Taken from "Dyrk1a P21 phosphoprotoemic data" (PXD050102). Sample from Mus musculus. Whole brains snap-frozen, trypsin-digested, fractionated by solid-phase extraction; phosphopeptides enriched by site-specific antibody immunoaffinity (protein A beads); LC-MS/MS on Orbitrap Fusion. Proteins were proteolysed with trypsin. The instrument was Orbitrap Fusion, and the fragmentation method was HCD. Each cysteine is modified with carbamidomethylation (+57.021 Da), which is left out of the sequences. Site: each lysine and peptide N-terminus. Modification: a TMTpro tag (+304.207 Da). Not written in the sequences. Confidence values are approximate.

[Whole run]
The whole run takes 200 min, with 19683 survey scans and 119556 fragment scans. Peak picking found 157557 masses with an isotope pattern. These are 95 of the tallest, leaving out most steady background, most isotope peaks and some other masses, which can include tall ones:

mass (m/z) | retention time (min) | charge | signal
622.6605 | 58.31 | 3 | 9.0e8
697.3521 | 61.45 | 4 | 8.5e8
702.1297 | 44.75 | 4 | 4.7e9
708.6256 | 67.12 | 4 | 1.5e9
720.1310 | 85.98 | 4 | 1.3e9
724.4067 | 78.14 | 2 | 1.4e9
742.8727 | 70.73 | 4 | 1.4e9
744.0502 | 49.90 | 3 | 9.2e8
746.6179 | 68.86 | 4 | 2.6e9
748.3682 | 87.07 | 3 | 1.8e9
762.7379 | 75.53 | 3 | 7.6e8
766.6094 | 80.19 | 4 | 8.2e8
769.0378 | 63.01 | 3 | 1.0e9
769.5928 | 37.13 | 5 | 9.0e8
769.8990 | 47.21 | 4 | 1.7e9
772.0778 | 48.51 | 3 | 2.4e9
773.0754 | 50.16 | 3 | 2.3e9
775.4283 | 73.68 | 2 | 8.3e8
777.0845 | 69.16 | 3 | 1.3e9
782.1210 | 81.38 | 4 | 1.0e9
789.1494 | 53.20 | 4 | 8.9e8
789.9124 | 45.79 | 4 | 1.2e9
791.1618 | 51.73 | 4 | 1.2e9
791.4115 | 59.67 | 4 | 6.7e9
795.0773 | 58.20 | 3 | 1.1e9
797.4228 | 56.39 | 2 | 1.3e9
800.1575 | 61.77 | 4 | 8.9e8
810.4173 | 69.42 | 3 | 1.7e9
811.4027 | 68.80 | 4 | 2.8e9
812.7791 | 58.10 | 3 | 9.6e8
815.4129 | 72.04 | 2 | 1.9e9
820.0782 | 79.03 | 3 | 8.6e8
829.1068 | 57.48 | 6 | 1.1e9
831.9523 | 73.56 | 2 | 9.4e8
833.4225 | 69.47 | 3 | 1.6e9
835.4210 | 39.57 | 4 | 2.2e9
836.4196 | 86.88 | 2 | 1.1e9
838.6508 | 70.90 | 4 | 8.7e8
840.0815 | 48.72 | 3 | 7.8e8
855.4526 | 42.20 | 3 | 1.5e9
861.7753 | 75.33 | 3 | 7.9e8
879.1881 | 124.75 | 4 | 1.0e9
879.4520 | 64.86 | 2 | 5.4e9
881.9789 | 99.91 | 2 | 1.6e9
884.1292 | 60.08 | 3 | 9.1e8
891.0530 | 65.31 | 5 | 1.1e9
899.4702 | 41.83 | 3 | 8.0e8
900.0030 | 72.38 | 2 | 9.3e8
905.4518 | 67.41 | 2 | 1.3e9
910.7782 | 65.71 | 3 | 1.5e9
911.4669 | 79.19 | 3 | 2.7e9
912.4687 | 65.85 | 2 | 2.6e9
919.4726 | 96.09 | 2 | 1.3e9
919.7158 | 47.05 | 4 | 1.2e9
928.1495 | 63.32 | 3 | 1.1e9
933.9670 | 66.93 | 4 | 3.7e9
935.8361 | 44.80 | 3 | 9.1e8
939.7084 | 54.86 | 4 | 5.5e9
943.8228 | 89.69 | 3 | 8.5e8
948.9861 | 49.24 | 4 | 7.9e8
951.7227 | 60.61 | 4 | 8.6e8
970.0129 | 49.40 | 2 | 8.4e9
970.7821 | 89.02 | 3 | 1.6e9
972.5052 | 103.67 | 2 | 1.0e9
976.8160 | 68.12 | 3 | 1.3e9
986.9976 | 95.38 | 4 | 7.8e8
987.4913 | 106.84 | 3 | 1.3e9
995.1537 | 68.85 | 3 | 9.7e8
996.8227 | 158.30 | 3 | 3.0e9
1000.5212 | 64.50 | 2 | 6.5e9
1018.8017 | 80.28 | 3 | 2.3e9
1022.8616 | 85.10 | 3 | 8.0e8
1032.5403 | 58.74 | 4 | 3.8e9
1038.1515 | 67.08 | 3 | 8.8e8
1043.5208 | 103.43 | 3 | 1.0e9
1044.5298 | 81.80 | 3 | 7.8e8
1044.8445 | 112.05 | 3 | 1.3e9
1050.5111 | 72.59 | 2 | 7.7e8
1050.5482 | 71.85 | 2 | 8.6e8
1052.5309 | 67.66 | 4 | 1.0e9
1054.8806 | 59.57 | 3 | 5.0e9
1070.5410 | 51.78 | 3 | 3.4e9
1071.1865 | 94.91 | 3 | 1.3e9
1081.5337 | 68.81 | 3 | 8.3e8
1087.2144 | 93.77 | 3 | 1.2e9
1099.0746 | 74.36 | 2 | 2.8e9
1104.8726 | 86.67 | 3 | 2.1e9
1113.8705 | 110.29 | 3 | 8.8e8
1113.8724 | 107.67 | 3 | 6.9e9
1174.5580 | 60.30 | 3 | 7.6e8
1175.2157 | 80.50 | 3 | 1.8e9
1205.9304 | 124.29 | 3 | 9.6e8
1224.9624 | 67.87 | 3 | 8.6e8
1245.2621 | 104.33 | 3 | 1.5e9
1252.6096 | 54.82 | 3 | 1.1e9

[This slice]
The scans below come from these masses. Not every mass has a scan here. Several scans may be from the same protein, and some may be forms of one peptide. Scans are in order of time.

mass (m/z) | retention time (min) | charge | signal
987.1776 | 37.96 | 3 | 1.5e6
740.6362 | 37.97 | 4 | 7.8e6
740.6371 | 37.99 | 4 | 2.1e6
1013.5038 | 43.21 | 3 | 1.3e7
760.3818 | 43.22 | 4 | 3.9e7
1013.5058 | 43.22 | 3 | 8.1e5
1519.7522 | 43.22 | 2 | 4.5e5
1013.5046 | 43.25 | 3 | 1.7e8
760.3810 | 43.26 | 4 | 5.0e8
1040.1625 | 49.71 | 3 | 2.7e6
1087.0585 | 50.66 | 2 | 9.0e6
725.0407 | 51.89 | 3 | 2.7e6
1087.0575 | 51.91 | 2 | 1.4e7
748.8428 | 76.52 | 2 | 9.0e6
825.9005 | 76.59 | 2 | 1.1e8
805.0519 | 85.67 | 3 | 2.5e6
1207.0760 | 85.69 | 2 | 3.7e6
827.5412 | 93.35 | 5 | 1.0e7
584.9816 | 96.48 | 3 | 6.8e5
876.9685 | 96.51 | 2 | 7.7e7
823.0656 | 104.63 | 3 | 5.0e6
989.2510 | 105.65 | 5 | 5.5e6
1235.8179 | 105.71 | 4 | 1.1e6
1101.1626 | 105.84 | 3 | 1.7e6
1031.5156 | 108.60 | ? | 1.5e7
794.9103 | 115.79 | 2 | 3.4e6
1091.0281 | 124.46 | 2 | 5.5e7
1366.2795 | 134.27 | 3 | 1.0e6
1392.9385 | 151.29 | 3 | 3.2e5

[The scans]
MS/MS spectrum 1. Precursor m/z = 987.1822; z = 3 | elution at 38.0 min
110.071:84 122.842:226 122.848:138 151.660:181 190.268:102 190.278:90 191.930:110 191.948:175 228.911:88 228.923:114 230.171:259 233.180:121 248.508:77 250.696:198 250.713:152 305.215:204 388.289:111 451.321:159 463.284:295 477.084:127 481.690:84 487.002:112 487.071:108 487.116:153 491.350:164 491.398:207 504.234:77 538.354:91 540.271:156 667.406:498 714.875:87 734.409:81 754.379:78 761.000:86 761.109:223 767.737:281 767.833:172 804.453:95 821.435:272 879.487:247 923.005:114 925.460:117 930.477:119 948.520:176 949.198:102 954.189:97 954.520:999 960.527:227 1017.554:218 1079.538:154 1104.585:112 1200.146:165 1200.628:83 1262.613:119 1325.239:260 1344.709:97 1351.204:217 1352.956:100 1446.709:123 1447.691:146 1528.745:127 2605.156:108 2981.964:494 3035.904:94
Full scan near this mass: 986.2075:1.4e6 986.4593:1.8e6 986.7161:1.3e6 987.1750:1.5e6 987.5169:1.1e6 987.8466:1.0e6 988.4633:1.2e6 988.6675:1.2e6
First choice: GTPSSSPVSPQ[Deamidated]ES[Phospho]PKHESK (90%)
Peak labels:
mz,ion
954.520,prec-H3PO4+++
463.284,b2
821.435,b6
879.487,y10-H3PO4++
1017.554,b8
305.215,cleaved tag
1200.146,y17-H3PO4++
451.321,y1
1528.745,b13-H3PO4
923.005,y11-H3PO4++
1104.585,b9
804.453,y4
538.354,y2
110.071,immonium H
734.409,b5

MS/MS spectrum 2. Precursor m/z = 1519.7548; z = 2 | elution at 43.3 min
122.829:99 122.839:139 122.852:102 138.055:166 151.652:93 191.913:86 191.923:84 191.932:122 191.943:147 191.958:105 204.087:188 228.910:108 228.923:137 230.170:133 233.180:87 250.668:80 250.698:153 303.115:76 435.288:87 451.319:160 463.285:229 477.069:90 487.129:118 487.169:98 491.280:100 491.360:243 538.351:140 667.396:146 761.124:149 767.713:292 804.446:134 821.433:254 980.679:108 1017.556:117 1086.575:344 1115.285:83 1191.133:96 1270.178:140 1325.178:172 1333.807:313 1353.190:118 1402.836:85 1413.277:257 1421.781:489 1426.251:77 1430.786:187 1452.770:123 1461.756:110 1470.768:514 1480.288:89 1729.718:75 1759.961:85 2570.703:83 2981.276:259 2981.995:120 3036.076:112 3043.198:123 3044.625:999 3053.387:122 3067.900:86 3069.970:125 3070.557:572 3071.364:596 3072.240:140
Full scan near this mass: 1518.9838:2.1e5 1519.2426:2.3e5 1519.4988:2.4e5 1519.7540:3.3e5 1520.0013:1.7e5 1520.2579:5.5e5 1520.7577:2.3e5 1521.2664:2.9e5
Against scan 1, this peptide measures about 78.97 Da heavier. Recurring here: that scan's b2, b6, b8, y1, y2 and y4.
First choice: GTPSSSPVS[Phospho]PQES[Phospho]PKHESK (99%)
Peak labels:
mz,ion
1470.768,prec-H3PO4++
1086.575,b9-H3PO4
1333.807,y6
821.433,b6
463.285,b2
451.319,y1
667.396,y3
538.351,y2
804.446,y4
1017.556,b8
435.288,a2
1402.836,y7-H3PO4

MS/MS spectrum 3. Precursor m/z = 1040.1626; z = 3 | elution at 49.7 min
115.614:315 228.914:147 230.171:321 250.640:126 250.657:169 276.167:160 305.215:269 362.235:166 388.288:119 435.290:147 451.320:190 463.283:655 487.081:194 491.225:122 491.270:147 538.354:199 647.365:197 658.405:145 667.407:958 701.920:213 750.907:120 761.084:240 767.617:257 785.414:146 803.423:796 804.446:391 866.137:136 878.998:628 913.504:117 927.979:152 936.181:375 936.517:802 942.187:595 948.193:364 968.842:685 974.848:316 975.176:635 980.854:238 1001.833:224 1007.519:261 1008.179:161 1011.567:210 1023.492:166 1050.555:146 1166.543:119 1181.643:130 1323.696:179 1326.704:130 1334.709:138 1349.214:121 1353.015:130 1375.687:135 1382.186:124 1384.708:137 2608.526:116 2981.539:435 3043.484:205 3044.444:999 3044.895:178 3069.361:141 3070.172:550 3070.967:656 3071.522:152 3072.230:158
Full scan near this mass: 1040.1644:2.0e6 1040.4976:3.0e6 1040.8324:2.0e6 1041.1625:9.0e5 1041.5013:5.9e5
Against scan 2, the neutral mass is about 79.97 Da heavier. Recurring here: scan 2's b2, y1, y2, y3 and y4.
First choice: GTPSSS[Phospho]PVS[Phospho]PQES[Phospho]PKHESK (60%); else GTPSS[Phospho]SPVS[Phospho]PQES[Phospho]PKHESK (35%)
Peak labels under the best match:
mz,ion
667.407,y3
803.423,b6-H3PO4
463.283,b2
878.998,y10-H3PO4++
804.446,y4
305.215,cleaved tag
1007.519,prec-H3PO4+++
701.920,y7-H3PO4++
538.354,y2
647.365,b4
451.320,y1
362.235,b1
927.979,y10++
435.290,a2
658.405,y6-H2O++
750.907,y7++
1166.543,b9-H3PO4

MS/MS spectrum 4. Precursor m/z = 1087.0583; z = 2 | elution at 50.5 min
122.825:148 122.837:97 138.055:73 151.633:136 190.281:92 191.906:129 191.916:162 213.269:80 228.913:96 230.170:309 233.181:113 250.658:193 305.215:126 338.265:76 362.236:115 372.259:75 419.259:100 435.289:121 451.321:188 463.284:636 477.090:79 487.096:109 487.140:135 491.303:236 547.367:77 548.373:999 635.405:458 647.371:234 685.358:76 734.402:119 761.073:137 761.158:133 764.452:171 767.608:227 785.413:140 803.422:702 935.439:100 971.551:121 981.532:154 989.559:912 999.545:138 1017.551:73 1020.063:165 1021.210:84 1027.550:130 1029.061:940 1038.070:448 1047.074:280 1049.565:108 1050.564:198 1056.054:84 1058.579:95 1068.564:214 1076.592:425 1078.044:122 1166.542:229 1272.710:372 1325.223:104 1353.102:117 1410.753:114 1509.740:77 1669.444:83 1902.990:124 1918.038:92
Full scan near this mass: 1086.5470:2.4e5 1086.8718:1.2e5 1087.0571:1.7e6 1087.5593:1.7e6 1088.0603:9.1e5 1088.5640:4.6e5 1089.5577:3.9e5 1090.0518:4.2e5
Against scan 1, the neutral mass is about 786.42 Da lighter. The peaks in common include that scan's b2, b5 and y1.
First choice: GTPSSS[Phospho]PVSPQESPK (98%)
Peak labels:
mz,ion
548.373,y2
989.559,y6
803.422,b6-H3PO4
463.284,b2
635.405,y3
1038.070,prec-H3PO4++
1076.592,y7
1272.710,y9
647.371,b4
1166.542,b9-H2O
451.321,y1
764.452,y4
999.545,b8-H3PO4
305.215,cleaved tag
1078.044,prec-H2O++
971.551,y6-H2O
435.289,a2
734.402,b5
362.236,b1
1058.579,y7-H2O

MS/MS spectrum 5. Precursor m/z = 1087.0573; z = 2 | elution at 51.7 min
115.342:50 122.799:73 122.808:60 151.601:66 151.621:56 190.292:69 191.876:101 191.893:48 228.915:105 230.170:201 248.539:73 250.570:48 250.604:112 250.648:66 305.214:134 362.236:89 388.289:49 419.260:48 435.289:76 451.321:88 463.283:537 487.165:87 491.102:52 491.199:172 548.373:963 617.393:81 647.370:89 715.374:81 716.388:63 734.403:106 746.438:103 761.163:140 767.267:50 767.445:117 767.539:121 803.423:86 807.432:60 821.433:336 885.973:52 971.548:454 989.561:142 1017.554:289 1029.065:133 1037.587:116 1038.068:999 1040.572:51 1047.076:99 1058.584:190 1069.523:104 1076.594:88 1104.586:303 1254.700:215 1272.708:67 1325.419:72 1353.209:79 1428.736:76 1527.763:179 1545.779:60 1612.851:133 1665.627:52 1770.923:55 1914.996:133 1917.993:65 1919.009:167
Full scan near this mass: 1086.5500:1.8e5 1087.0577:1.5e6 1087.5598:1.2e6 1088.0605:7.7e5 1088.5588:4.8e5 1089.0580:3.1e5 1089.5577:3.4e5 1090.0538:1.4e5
Same precursor as scan 4. A modification may sit on another residue here, which would move the fragments between the two sites. Recurring here: that scan's b1, b2, b4, b5, y1 and y2.
First choice: GTPSSSPVSPQES[Phospho]PK (99%)
Peak labels:
mz,ion
1038.068,prec-H3PO4++
548.373,y2
463.283,b2
971.548,y6-H3PO4
821.433,b6
1104.586,b9
1017.554,b8
1254.700,y9-H3PO4
1058.584,y7-H3PO4
1527.763,b13-H3PO4
989.561,a8
305.214,cleaved tag
1612.851,y13-H3PO4
734.403,b5
1069.523,y6
746.438,y4-H3PO4
362.236,b1
647.370,b4
451.321,y1
1076.594,a9
803.423,b6-H2O
715.374,y3
617.393,y3-H3PO4
435.289,a2
716.388,b5-H2O

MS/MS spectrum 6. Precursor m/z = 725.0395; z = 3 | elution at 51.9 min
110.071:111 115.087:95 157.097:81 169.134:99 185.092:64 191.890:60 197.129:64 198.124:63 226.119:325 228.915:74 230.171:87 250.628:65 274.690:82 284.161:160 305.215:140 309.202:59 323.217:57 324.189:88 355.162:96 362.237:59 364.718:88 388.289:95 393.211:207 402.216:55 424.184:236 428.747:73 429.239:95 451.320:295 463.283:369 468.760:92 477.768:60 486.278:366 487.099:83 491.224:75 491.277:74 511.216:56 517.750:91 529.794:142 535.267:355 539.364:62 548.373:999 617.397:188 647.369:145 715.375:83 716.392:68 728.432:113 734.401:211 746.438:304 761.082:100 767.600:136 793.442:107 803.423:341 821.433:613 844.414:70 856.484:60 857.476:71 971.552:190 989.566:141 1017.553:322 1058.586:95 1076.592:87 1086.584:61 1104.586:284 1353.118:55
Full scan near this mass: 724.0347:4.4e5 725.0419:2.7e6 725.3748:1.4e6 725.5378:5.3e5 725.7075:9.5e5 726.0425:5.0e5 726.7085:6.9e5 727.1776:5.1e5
Same neutral mass as scan 5, in a different charge state and at about the same time. Recurring here: scan 5's b4, b5, b6, b8, b9, y1, y2 and y3.
First choice: GTPSSSPVSPQES[Phospho]PK (99%)
Peak labels:
mz,ion
548.373,y2
821.433,b6
463.283,b2
486.278,y6-H3PO4++
535.267,y6++
803.423,b6-H2O
226.119,PQ internal
1017.553,b8
746.438,y4-H3PO4
451.320,y1
1104.586,b9
734.401,b5
971.552,y6-H3PO4
617.397,y3-H3PO4
284.161,SPV internal
647.369,b4
529.794,y7-H3PO4++
989.566,a8
305.215,cleaved tag
793.442,a6
169.134,PV-CO internal
355.162,PQE internal
1058.586,y7-H3PO4
1076.592,a9
715.375,y3
274.690,y2++
157.097,PS-CO internal
844.414,y4
716.392,b5-H2O
185.092,PS internal
197.129,PV internal
198.124,PQ-CO internal
1086.584,b9-H2O
362.237,b1
309.202,y3-H3PO4++

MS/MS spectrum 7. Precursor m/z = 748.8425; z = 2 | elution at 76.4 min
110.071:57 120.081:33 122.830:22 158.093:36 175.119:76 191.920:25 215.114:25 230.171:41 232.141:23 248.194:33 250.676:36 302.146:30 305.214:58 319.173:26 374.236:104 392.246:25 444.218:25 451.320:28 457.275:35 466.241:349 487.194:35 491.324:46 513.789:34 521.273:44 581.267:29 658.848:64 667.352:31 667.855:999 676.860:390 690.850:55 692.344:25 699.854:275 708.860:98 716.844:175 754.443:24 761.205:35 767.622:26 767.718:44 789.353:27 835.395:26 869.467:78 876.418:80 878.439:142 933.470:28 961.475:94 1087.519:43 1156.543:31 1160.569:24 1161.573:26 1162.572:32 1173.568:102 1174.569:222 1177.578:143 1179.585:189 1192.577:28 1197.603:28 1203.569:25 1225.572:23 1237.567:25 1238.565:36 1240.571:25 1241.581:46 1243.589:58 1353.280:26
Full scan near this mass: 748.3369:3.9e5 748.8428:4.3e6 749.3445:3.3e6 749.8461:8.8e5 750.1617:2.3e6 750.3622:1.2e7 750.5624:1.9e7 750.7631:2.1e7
First choice: S[Phospho]M[Oxidation]PSLDFSGR (95%)
Peak labels:
mz,ion
466.241,y4
699.854,prec-H3PO4++
716.844,prec-CH4SO++
878.439,y8
961.475,y9-CH4SO
175.119,y1
305.214,cleaved tag
521.273,b2-H3PO4
158.093,y1-NH3
120.081,immonium F
302.146,y3-NH3
581.267,y5
933.470,b6-H3PO4
319.173,y3
444.218,a1
215.114,y2-NH3
232.141,y2

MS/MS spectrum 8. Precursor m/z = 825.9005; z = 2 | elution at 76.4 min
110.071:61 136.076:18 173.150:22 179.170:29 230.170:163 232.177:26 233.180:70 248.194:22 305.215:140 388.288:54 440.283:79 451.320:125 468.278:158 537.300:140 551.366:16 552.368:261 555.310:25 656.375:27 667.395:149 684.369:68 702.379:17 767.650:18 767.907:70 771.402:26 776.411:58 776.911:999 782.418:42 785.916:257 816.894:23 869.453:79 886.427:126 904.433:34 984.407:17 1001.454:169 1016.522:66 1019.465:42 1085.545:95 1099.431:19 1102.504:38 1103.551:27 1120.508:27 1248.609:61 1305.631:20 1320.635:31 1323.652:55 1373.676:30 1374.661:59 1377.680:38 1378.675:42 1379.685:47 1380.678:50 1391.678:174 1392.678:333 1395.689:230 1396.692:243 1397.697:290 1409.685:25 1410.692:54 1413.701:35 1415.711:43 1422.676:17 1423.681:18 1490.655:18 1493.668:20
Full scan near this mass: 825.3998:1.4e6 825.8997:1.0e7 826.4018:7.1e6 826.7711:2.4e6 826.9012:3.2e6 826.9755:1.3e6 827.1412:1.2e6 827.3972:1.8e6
First choice: YS[Phospho]FSDDTK (95%)
Peak labels:
mz,ion
776.911,prec-H3PO4++
552.368,y2
1001.454,b6-H3PO4
468.278,b1
667.395,y3
537.300,b2-H3PO4
305.215,cleaved tag
886.427,b5-H3PO4
451.320,y1
1085.545,y7-H3PO4
869.453,y5
440.283,a1
684.369,b3-H3PO4
1016.522,y6
782.418,y4
1102.504,b7-H3PO4
771.402,b4-H3PO4
816.894,prec-H2O++
1099.431,b6
136.076,immonium Y
984.407,b5

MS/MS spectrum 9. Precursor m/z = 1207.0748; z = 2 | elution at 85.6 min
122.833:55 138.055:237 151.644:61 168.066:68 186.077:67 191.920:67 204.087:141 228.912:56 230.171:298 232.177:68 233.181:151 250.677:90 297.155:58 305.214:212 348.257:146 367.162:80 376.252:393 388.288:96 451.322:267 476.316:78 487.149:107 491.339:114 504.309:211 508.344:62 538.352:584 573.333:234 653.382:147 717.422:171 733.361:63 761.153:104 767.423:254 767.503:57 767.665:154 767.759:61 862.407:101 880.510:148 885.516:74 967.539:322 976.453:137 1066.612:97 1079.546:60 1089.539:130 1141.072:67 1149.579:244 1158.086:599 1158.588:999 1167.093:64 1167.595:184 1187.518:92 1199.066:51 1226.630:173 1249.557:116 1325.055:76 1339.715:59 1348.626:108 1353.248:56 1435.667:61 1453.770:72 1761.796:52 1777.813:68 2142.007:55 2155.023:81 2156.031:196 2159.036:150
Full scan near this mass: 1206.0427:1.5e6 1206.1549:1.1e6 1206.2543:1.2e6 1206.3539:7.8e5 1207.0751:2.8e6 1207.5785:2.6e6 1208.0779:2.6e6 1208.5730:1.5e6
First choice: AQS[Phospho]CENLCVSLNDSK (99%)
Peak labels:
mz,ion
1158.588,prec-H3PO4++ M+1
1158.086,prec-H3PO4++
538.352,y2
376.252,b1
967.539,y6
451.322,y1
767.423,y4
573.333,b3-H3PO4
305.214,cleaved tag
504.309,b2
1226.630,y8
880.510,y5
653.382,y3
348.257,a1
976.453,b6-H3PO4
1089.539,b7-H3PO4
1249.557,b8-H3PO4
1348.626,b9-H3PO4
862.407,b5-H3PO4
1066.612,y7
1187.518,b7
476.316,a2
1453.770,y10
1777.813,b13-H3PO4
733.361,b4-H3PO4
1435.667,b10-H3PO4
1339.715,y9

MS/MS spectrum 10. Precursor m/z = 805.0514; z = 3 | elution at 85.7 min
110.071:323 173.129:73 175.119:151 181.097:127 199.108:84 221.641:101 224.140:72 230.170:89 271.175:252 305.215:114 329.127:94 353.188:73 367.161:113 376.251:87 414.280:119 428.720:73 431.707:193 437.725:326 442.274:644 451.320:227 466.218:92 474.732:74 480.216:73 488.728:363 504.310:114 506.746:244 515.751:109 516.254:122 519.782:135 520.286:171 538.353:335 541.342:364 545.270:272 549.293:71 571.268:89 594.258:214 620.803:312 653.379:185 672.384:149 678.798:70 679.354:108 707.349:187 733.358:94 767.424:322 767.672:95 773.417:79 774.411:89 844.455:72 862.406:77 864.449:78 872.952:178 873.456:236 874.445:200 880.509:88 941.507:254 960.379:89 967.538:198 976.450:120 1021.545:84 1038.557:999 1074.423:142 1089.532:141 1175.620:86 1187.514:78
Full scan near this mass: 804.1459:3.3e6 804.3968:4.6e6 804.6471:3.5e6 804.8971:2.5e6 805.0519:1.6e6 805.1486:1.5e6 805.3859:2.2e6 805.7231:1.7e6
Same neutral mass as scan 9, at another charge and at about the same time. Shared peaks include that scan's b2, b7, y1, y2, y3, y4, y5 and y6.
First choice: AQS[Phospho]CENLCVSLNDSK (99%)
Peak labels:
mz,ion
538.353,y2
767.424,y4
451.320,y1
967.538,y6
653.379,y3
1074.423,b6
1089.532,b7-H3PO4
976.450,b6-H3PO4
305.215,cleaved tag
504.310,b2
733.358,b4-H3PO4
960.379,b5
880.509,y5
376.251,b1
1187.514,b7
862.406,b5-H3PO4

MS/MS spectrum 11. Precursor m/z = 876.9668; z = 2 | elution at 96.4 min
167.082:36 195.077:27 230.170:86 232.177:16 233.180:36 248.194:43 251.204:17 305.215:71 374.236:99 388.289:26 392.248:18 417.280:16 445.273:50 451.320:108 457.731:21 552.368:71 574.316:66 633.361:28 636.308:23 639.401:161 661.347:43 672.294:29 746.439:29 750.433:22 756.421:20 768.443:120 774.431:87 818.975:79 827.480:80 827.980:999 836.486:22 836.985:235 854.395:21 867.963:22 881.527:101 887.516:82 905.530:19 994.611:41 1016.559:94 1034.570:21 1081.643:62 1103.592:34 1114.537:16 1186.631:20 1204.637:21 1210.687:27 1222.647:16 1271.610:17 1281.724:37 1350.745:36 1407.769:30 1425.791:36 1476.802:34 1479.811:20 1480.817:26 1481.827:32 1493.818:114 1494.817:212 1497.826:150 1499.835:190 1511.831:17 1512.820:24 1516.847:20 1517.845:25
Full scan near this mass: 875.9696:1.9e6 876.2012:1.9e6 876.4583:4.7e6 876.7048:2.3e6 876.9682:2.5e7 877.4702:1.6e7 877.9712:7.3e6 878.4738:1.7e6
First choice: S[Phospho]AESLLESTK (99%)
Peak labels:
mz,ion
827.980,prec-H3PO4++
639.401,y3
768.443,y4
451.320,y1
881.527,y5
1016.559,b7-H3PO4
774.431,b5-H3PO4
887.516,b6-H3PO4
552.368,y2
305.215,cleaved tag
574.316,b3-H3PO4
1081.643,y7
445.273,b2-H3PO4
661.347,b4-H3PO4
994.611,y6
1281.724,y9
1103.592,b8-H3PO4
672.294,b3
1210.687,y8
750.433,y4-H2O
867.963,prec-H2O++
854.395,b5-H2O
1204.637,b9-H3PO4
1114.537,b7

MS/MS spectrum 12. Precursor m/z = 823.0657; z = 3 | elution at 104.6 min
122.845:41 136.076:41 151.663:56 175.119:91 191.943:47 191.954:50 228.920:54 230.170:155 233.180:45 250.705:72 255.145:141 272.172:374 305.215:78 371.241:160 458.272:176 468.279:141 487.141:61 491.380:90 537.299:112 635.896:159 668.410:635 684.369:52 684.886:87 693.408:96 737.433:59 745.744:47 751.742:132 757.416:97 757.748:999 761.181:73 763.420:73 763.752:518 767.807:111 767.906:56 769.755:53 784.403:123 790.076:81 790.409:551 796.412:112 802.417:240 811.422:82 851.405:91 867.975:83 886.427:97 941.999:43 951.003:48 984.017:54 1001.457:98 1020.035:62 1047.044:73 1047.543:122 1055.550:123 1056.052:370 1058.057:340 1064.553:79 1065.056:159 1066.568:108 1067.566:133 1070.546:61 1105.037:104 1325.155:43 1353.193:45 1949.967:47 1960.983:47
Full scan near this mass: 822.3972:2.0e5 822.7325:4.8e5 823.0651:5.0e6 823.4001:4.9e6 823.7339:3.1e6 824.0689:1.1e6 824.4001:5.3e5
First choice: YS[Phospho]FSDDTKS[Phospho]PLSVPR (95%)
Peak labels:
mz,ion
668.410,y6
790.409,prec-H3PO4+++
272.172,y2
458.272,y4
371.241,y3
635.896,y9-H3PO4++
468.279,b1
255.145,y2-NH3
537.299,b2-H3PO4
1001.457,b6-H3PO4
886.427,b5-H3PO4
693.408,y10-H3PO4++
175.119,y1
851.405,b9-H3PO4++
684.886,y9++
867.975,y13-H3PO4++
305.215,cleaved tag
737.433,y7-H3PO4
767.906,b8-H3PO4++
684.369,b3-H3PO4
136.076,immonium Y

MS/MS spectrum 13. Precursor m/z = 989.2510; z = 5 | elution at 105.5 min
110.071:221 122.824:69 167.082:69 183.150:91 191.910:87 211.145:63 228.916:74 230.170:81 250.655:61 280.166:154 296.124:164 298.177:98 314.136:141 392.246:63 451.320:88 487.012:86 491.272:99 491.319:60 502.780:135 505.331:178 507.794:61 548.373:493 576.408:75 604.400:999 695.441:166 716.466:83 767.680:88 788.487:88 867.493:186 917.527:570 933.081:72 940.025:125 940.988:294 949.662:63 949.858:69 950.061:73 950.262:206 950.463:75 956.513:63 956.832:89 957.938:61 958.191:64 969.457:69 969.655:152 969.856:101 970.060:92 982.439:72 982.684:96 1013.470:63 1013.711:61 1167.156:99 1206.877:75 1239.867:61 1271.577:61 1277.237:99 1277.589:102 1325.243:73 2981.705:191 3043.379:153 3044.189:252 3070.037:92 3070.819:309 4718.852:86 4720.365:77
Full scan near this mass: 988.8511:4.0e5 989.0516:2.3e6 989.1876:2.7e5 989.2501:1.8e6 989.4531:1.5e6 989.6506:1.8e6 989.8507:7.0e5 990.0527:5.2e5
First choice: SLVPSEPLS[Phospho]ICSDELDHCSNVSNDS[Phospho]REGSGGSVHGDFPK with an M+2 precursor (5%); else SLVPSEPLS[Phospho]ICSDELDHCSNVSNDSREGSGGS[Phospho]VHGDFPK with an M+2 precursor (5%); else SLVPSEPLS[Phospho]ICSDELDHCSNVSNDSREGS[Phospho]GGSVHGDFPK with an M+2 precursor (5%); else SLVPSEPLS[Phospho]ICSDELDHCSNVS[Phospho]NDSREGSGGSVHGDFPK with an M+2 precursor (5%)
Peak labels under the best match:
mz,ion
604.400,b3
917.527,b6
548.373,y2
110.071,immonium H
867.493,y5
505.331,b2
695.441,y3
296.124,PSE-H2O internal
314.136,PSE internal
502.780,y6++
788.487,b5
451.320,y1
576.408,a3
392.246,b1

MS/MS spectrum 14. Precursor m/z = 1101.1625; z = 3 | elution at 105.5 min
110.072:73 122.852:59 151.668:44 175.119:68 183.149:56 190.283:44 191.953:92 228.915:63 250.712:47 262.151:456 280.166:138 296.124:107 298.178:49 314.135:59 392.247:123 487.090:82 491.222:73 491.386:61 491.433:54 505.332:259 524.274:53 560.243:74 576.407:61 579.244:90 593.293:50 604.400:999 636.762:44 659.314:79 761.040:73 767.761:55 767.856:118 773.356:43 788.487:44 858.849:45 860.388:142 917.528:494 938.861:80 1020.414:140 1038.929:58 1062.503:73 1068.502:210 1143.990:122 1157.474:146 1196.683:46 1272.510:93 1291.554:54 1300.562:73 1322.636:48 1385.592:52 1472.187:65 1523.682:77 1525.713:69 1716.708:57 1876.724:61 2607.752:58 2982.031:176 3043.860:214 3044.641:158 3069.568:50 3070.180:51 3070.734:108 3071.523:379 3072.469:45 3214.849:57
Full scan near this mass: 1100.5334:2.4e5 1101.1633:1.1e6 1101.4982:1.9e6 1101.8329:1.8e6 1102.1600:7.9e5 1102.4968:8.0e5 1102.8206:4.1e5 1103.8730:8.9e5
First choice: SLVPSEPLSICSDELDHCSNVS[Phospho]NDSR (99%)
Peak labels:
mz,ion
604.400,b3
917.528,b6
262.151,y2
505.332,b2
1068.502,prec-H3PO4+++
1157.474,y10-H3PO4
860.388,y8-H3PO4
1020.414,y9-H3PO4
280.166,PLS-H2O internal
392.247,b1
1143.990,y20-H3PO4++
296.124,PSE-H2O internal
1272.510,y11-H3PO4
579.244,y10-H3PO4++
938.861,y16-H3PO4++
659.314,y6-H3PO4
560.243,y5-H3PO4
1300.562,y23-H3PO4++
491.222,y4
110.072,immonium H
175.119,y1
576.407,a3
1876.724,y16-H3PO4
314.135,PSE internal
1038.929,y18-H3PO4++
524.274,PSEPL internal
1385.592,y12-H3PO4
298.178,PLS internal
1322.636,b21++
1196.683,b9-H2O
858.849,y15-H3PO4++
788.487,b5
636.762,y11-H3PO4++
773.356,y7-H3PO4

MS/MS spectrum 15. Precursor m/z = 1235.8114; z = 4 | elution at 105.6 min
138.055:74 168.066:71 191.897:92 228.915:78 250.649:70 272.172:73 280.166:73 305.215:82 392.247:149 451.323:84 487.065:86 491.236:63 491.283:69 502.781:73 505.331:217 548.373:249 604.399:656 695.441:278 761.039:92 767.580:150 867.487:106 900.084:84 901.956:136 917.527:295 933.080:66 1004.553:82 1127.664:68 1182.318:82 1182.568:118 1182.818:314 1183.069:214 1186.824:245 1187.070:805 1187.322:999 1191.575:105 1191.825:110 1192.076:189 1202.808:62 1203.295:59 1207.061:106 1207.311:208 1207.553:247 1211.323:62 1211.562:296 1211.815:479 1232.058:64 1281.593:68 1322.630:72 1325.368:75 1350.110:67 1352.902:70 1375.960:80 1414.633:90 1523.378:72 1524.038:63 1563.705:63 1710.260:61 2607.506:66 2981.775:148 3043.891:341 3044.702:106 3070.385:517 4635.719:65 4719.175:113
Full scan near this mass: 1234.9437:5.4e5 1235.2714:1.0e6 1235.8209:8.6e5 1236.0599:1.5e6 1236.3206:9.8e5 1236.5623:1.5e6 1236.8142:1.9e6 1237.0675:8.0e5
First choice: SLVPSEPLSICSDELDHCSNVS[Phospho]NDSREGSGGS[Phospho]VHGDFPK (10%); else SLVPSEPLSICSDELDHCSNVS[Phospho]NDS[Phospho]REGSGGSVHGDFPK (10%); else SLVPSEPLSICSDELDHCSNVS[Phospho]NDSREGS[Phospho]GGSVHGDFPK (10%); else SLVPSEPLS[Phospho]ICSDELDHCSNVSNDSREGSGGS[Phospho]VHGDFPK (5%)
Peak labels under the best match:
mz,ion
604.399,b3
917.527,b6
695.441,y3
548.373,y2
1207.553,b19-H2O++ M+1
505.331,b2
392.247,b1
901.956,y15-H3PO4++
867.487,y5
1207.061,b19-H2O++
451.323,y1
305.215,cleaved tag
1004.553,y6
502.781,y6++
1322.630,b21++
1127.664,b8
491.236,y11+++
1211.323,prec-H3PO4++++

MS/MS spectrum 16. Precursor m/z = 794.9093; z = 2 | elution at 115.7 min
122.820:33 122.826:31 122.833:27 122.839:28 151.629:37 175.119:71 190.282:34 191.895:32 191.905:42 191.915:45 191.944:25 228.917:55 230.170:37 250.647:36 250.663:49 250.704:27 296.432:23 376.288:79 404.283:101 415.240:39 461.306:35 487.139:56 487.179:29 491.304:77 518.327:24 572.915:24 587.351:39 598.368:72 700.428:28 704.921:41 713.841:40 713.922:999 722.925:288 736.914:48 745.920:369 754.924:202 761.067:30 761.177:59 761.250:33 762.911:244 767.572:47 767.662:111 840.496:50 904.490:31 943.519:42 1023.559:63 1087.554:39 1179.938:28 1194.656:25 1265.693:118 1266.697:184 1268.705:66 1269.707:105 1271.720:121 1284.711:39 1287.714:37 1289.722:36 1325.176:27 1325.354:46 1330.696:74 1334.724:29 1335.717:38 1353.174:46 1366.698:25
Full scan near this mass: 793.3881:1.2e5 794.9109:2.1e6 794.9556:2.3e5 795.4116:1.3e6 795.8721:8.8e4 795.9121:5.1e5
First choice: VGGS[Phospho]IENLLM[Oxidation]R (99%)
Peak labels:
mz,ion
745.920,prec-H3PO4++
762.911,prec-CH4SO++
404.283,b1
376.288,a1
598.368,y5-CH4SO
175.119,y1
840.496,y7-CH4SO
943.519,b7-H3PO4
1087.554,y10-H3PO4
587.351,b4-H3PO4
461.306,b2
904.490,y7
700.428,b5-H3PO4
518.327,b3

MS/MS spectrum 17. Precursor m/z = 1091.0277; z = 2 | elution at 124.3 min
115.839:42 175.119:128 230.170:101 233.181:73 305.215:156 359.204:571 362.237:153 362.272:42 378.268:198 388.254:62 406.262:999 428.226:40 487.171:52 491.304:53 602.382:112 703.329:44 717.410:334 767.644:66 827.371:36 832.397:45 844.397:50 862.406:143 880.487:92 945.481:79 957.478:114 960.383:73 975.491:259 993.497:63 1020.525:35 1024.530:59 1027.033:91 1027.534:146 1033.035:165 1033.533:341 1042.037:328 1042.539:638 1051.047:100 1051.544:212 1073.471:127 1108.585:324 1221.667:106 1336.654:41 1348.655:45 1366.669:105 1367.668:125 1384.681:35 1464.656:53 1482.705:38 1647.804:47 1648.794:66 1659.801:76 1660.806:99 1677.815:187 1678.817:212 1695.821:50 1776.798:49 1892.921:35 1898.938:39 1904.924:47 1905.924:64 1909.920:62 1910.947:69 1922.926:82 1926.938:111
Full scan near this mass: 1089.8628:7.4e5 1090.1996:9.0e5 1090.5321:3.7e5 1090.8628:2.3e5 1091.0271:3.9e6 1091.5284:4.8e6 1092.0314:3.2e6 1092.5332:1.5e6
First choice: TPVDYIDLPYSSS[Phospho]PSR (90%)
Peak labels:
mz,ion
406.262,b1
1042.539,prec-H3PO4++ M+1
359.204,y3
717.410,b4
1042.037,prec-H3PO4++
1108.585,b7
975.491,y9-H3PO4
1678.817,y15-H3PO4 M+1
378.268,a1
1677.815,y15-H3PO4
305.215,cleaved tag
862.406,y8-H3PO4
175.119,y1
1073.471,y9
1367.668,y12-H3PO4 M+1
602.382,b3
1221.667,b8
1366.669,y12-H3PO4
960.383,y8
703.329,PVDYID internal
428.226,y4-H3PO4

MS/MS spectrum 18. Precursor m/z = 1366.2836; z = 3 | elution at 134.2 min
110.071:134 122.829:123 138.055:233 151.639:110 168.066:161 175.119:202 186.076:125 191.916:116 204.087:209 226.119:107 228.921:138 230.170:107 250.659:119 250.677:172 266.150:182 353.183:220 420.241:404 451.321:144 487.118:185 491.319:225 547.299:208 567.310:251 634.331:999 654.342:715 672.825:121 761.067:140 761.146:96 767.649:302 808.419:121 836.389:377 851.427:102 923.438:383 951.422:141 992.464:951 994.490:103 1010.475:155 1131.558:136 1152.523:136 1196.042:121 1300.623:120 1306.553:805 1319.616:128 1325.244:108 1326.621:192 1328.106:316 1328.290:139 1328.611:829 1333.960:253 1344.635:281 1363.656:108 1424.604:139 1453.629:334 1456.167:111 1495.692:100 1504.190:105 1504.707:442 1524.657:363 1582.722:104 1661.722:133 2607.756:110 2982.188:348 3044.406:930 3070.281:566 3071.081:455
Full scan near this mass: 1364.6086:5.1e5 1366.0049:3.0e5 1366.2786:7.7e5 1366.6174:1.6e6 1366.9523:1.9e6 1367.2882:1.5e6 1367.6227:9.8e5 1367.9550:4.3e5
First choice: DFSPGDS[Phospho]PPGTPPASPLSSAWHAFPEEDSDSPQFR (70%); else DFSPGDSPPGT[Phospho]PPASPLSSAWHAFPEEDSDSPQFR (20%)
Peak labels under the best match:
mz,ion
634.331,y5
992.464,b7-H3PO4
1328.611,y24++ M+1
1306.553,y11
654.342,b3
420.241,b1
923.438,b6
836.389,y7
1524.657,y13
1453.629,y12
1328.106,y24++
1344.635,b11-H3PO4
567.310,b2
353.183,PPGT internal
547.299,y4
175.119,y1
266.150,PPA internal
951.422,y8
1424.604,b11-H2O
110.071,immonium H
1661.722,y14
808.419,b5
226.119,PQ internal
1504.190,y28++
1495.692,y28-NH3++

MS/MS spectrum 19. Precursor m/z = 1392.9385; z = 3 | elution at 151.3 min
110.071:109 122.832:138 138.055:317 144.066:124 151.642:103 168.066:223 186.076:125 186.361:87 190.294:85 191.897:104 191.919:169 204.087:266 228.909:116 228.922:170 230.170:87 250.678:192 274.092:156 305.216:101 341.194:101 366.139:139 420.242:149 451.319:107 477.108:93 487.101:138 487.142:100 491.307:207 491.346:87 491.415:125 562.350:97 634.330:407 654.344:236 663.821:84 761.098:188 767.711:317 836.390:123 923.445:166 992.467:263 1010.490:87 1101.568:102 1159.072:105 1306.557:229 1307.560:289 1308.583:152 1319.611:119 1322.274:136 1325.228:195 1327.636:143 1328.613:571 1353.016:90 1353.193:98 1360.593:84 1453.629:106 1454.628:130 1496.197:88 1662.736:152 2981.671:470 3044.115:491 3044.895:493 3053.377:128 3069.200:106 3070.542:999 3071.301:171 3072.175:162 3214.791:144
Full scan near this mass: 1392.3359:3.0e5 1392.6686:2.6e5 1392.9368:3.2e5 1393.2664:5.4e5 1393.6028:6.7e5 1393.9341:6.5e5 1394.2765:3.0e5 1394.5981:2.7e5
First choice: DFSPGDS[Phospho]PPGTPPAS[Phospho]PLSSAWHAFPEEDSDSPQFR (15%); else DFSPGDSPPGT[Phospho]PPAS[Phospho]PLSSAWHAFPEEDSDSPQFR (10%); else DFSPGDS[Phospho]PPGT[Phospho]PPASPLSSAWHAFPEEDSDSPQFR (10%)
Peak labels under the best match:
mz,ion
634.330,y5
1307.560,y11 M+1
992.467,b7-H3PO4
654.344,b3
1306.557,y11
923.445,b6
420.242,b1
1454.628,y12 M+1
836.390,y7
110.071,immonium H
1453.629,y12
305.216,cleaved tag

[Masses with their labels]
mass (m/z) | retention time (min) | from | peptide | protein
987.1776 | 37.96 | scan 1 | GTPSSSPVSPQ[Deamidated]ES[Phospho]PKHESK | Sorbs1
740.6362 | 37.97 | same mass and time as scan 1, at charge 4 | GTPSSSPVSPQ[Deamidated]ES[Phospho]PKHESK | Sorbs1
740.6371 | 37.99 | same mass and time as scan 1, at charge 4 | GTPSSSPVSPQ[Deamidated]ES[Phospho]PKHESK | Sorbs1
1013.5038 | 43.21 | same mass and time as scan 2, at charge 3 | GTPSSSPVS[Phospho]PQES[Phospho]PKHESK | Sorbs1
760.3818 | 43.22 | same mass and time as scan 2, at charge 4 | GTPSSSPVS[Phospho]PQES[Phospho]PKHESK | Sorbs1
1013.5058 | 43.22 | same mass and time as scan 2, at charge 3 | GTPSSSPVS[Phospho]PQES[Phospho]PKHESK | Sorbs1
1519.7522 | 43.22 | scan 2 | GTPSSSPVS[Phospho]PQES[Phospho]PKHESK | Sorbs1
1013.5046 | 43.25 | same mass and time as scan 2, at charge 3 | GTPSSSPVS[Phospho]PQES[Phospho]PKHESK | Sorbs1
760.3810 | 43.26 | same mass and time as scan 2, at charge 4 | GTPSSSPVS[Phospho]PQES[Phospho]PKHESK | Sorbs1
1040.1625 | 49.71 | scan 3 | GTPSSS[Phospho]PVS[Phospho]PQES[Phospho]PKHESK (site uncertain) | Sorbs1
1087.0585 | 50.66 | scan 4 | GTPSSS[Phospho]PVSPQESPK | Sorbs1
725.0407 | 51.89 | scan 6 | GTPSSSPVSPQES[Phospho]PK | Sorbs1
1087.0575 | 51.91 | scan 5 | GTPSSSPVSPQES[Phospho]PK | Sorbs1
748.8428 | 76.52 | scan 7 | S[Phospho]M[Oxidation]PSLDFSGR | Sorbs1
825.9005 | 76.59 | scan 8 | YS[Phospho]FSDDTK | Sorbs1
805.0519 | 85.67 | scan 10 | AQS[Phospho]CENLCVSLNDSK | Sorbs1
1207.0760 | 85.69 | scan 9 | AQS[Phospho]CENLCVSLNDSK | Sorbs1
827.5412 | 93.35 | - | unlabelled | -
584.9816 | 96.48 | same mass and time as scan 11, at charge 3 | S[Phospho]AESLLESTK | Sorbs1
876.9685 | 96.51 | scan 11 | S[Phospho]AESLLESTK | Sorbs1
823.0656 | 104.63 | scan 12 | YS[Phospho]FSDDTKS[Phospho]PLSVPR | Sorbs1
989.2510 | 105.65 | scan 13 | SLVPSEPLS[Phospho]ICSDELDHCSNVSNDS[Phospho]REGSGGSVHGDFPK with an M+2 precursor (only a guess) | Sorbs1, if the peptide is right
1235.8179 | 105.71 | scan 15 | SLVPSEPLSICSDELDHCSNVS[Phospho]NDSREGSGGS[Phospho]VHGDFPK (only a guess) | Sorbs1, if the peptide is right
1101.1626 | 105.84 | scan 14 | SLVPSEPLSICSDELDHCSNVS[Phospho]NDSR | Sorbs1
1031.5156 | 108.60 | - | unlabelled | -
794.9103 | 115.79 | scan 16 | VGGS[Phospho]IENLLM[Oxidation]R | Sorbs1
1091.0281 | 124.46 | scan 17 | TPVDYIDLPYSSS[Phospho]PSR | Sorbs1
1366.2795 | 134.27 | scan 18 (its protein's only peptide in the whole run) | DFSPGDS[Phospho]PPGTPPASPLSSAWHAFPEEDSDSPQFR (site uncertain) | Tbc1d4 (rests on one peptide)
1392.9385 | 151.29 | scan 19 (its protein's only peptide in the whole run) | DFSPGDS[Phospho]PPGTPPAS[Phospho]PLSSAWHAFPEEDSDSPQFR (only a guess) | Tbc1d4, if the peptide is right (rests on one peptide)

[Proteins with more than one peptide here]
- Scans 1, 2, 3, 4, 5, 6, 7, 8, 9, 10, 11, 12, 14, 16 and 17: 10 peptides of Sorbin and SH3 domain-containing protein 1 (Sorbs1, Q62417). These scans cover residues 50-68, 253-267, 552-566, 573-583, 694-703, 722-731, 763-788 and 1189-1204 of its 1290 residues. Scans 13 and 15 may belong here too.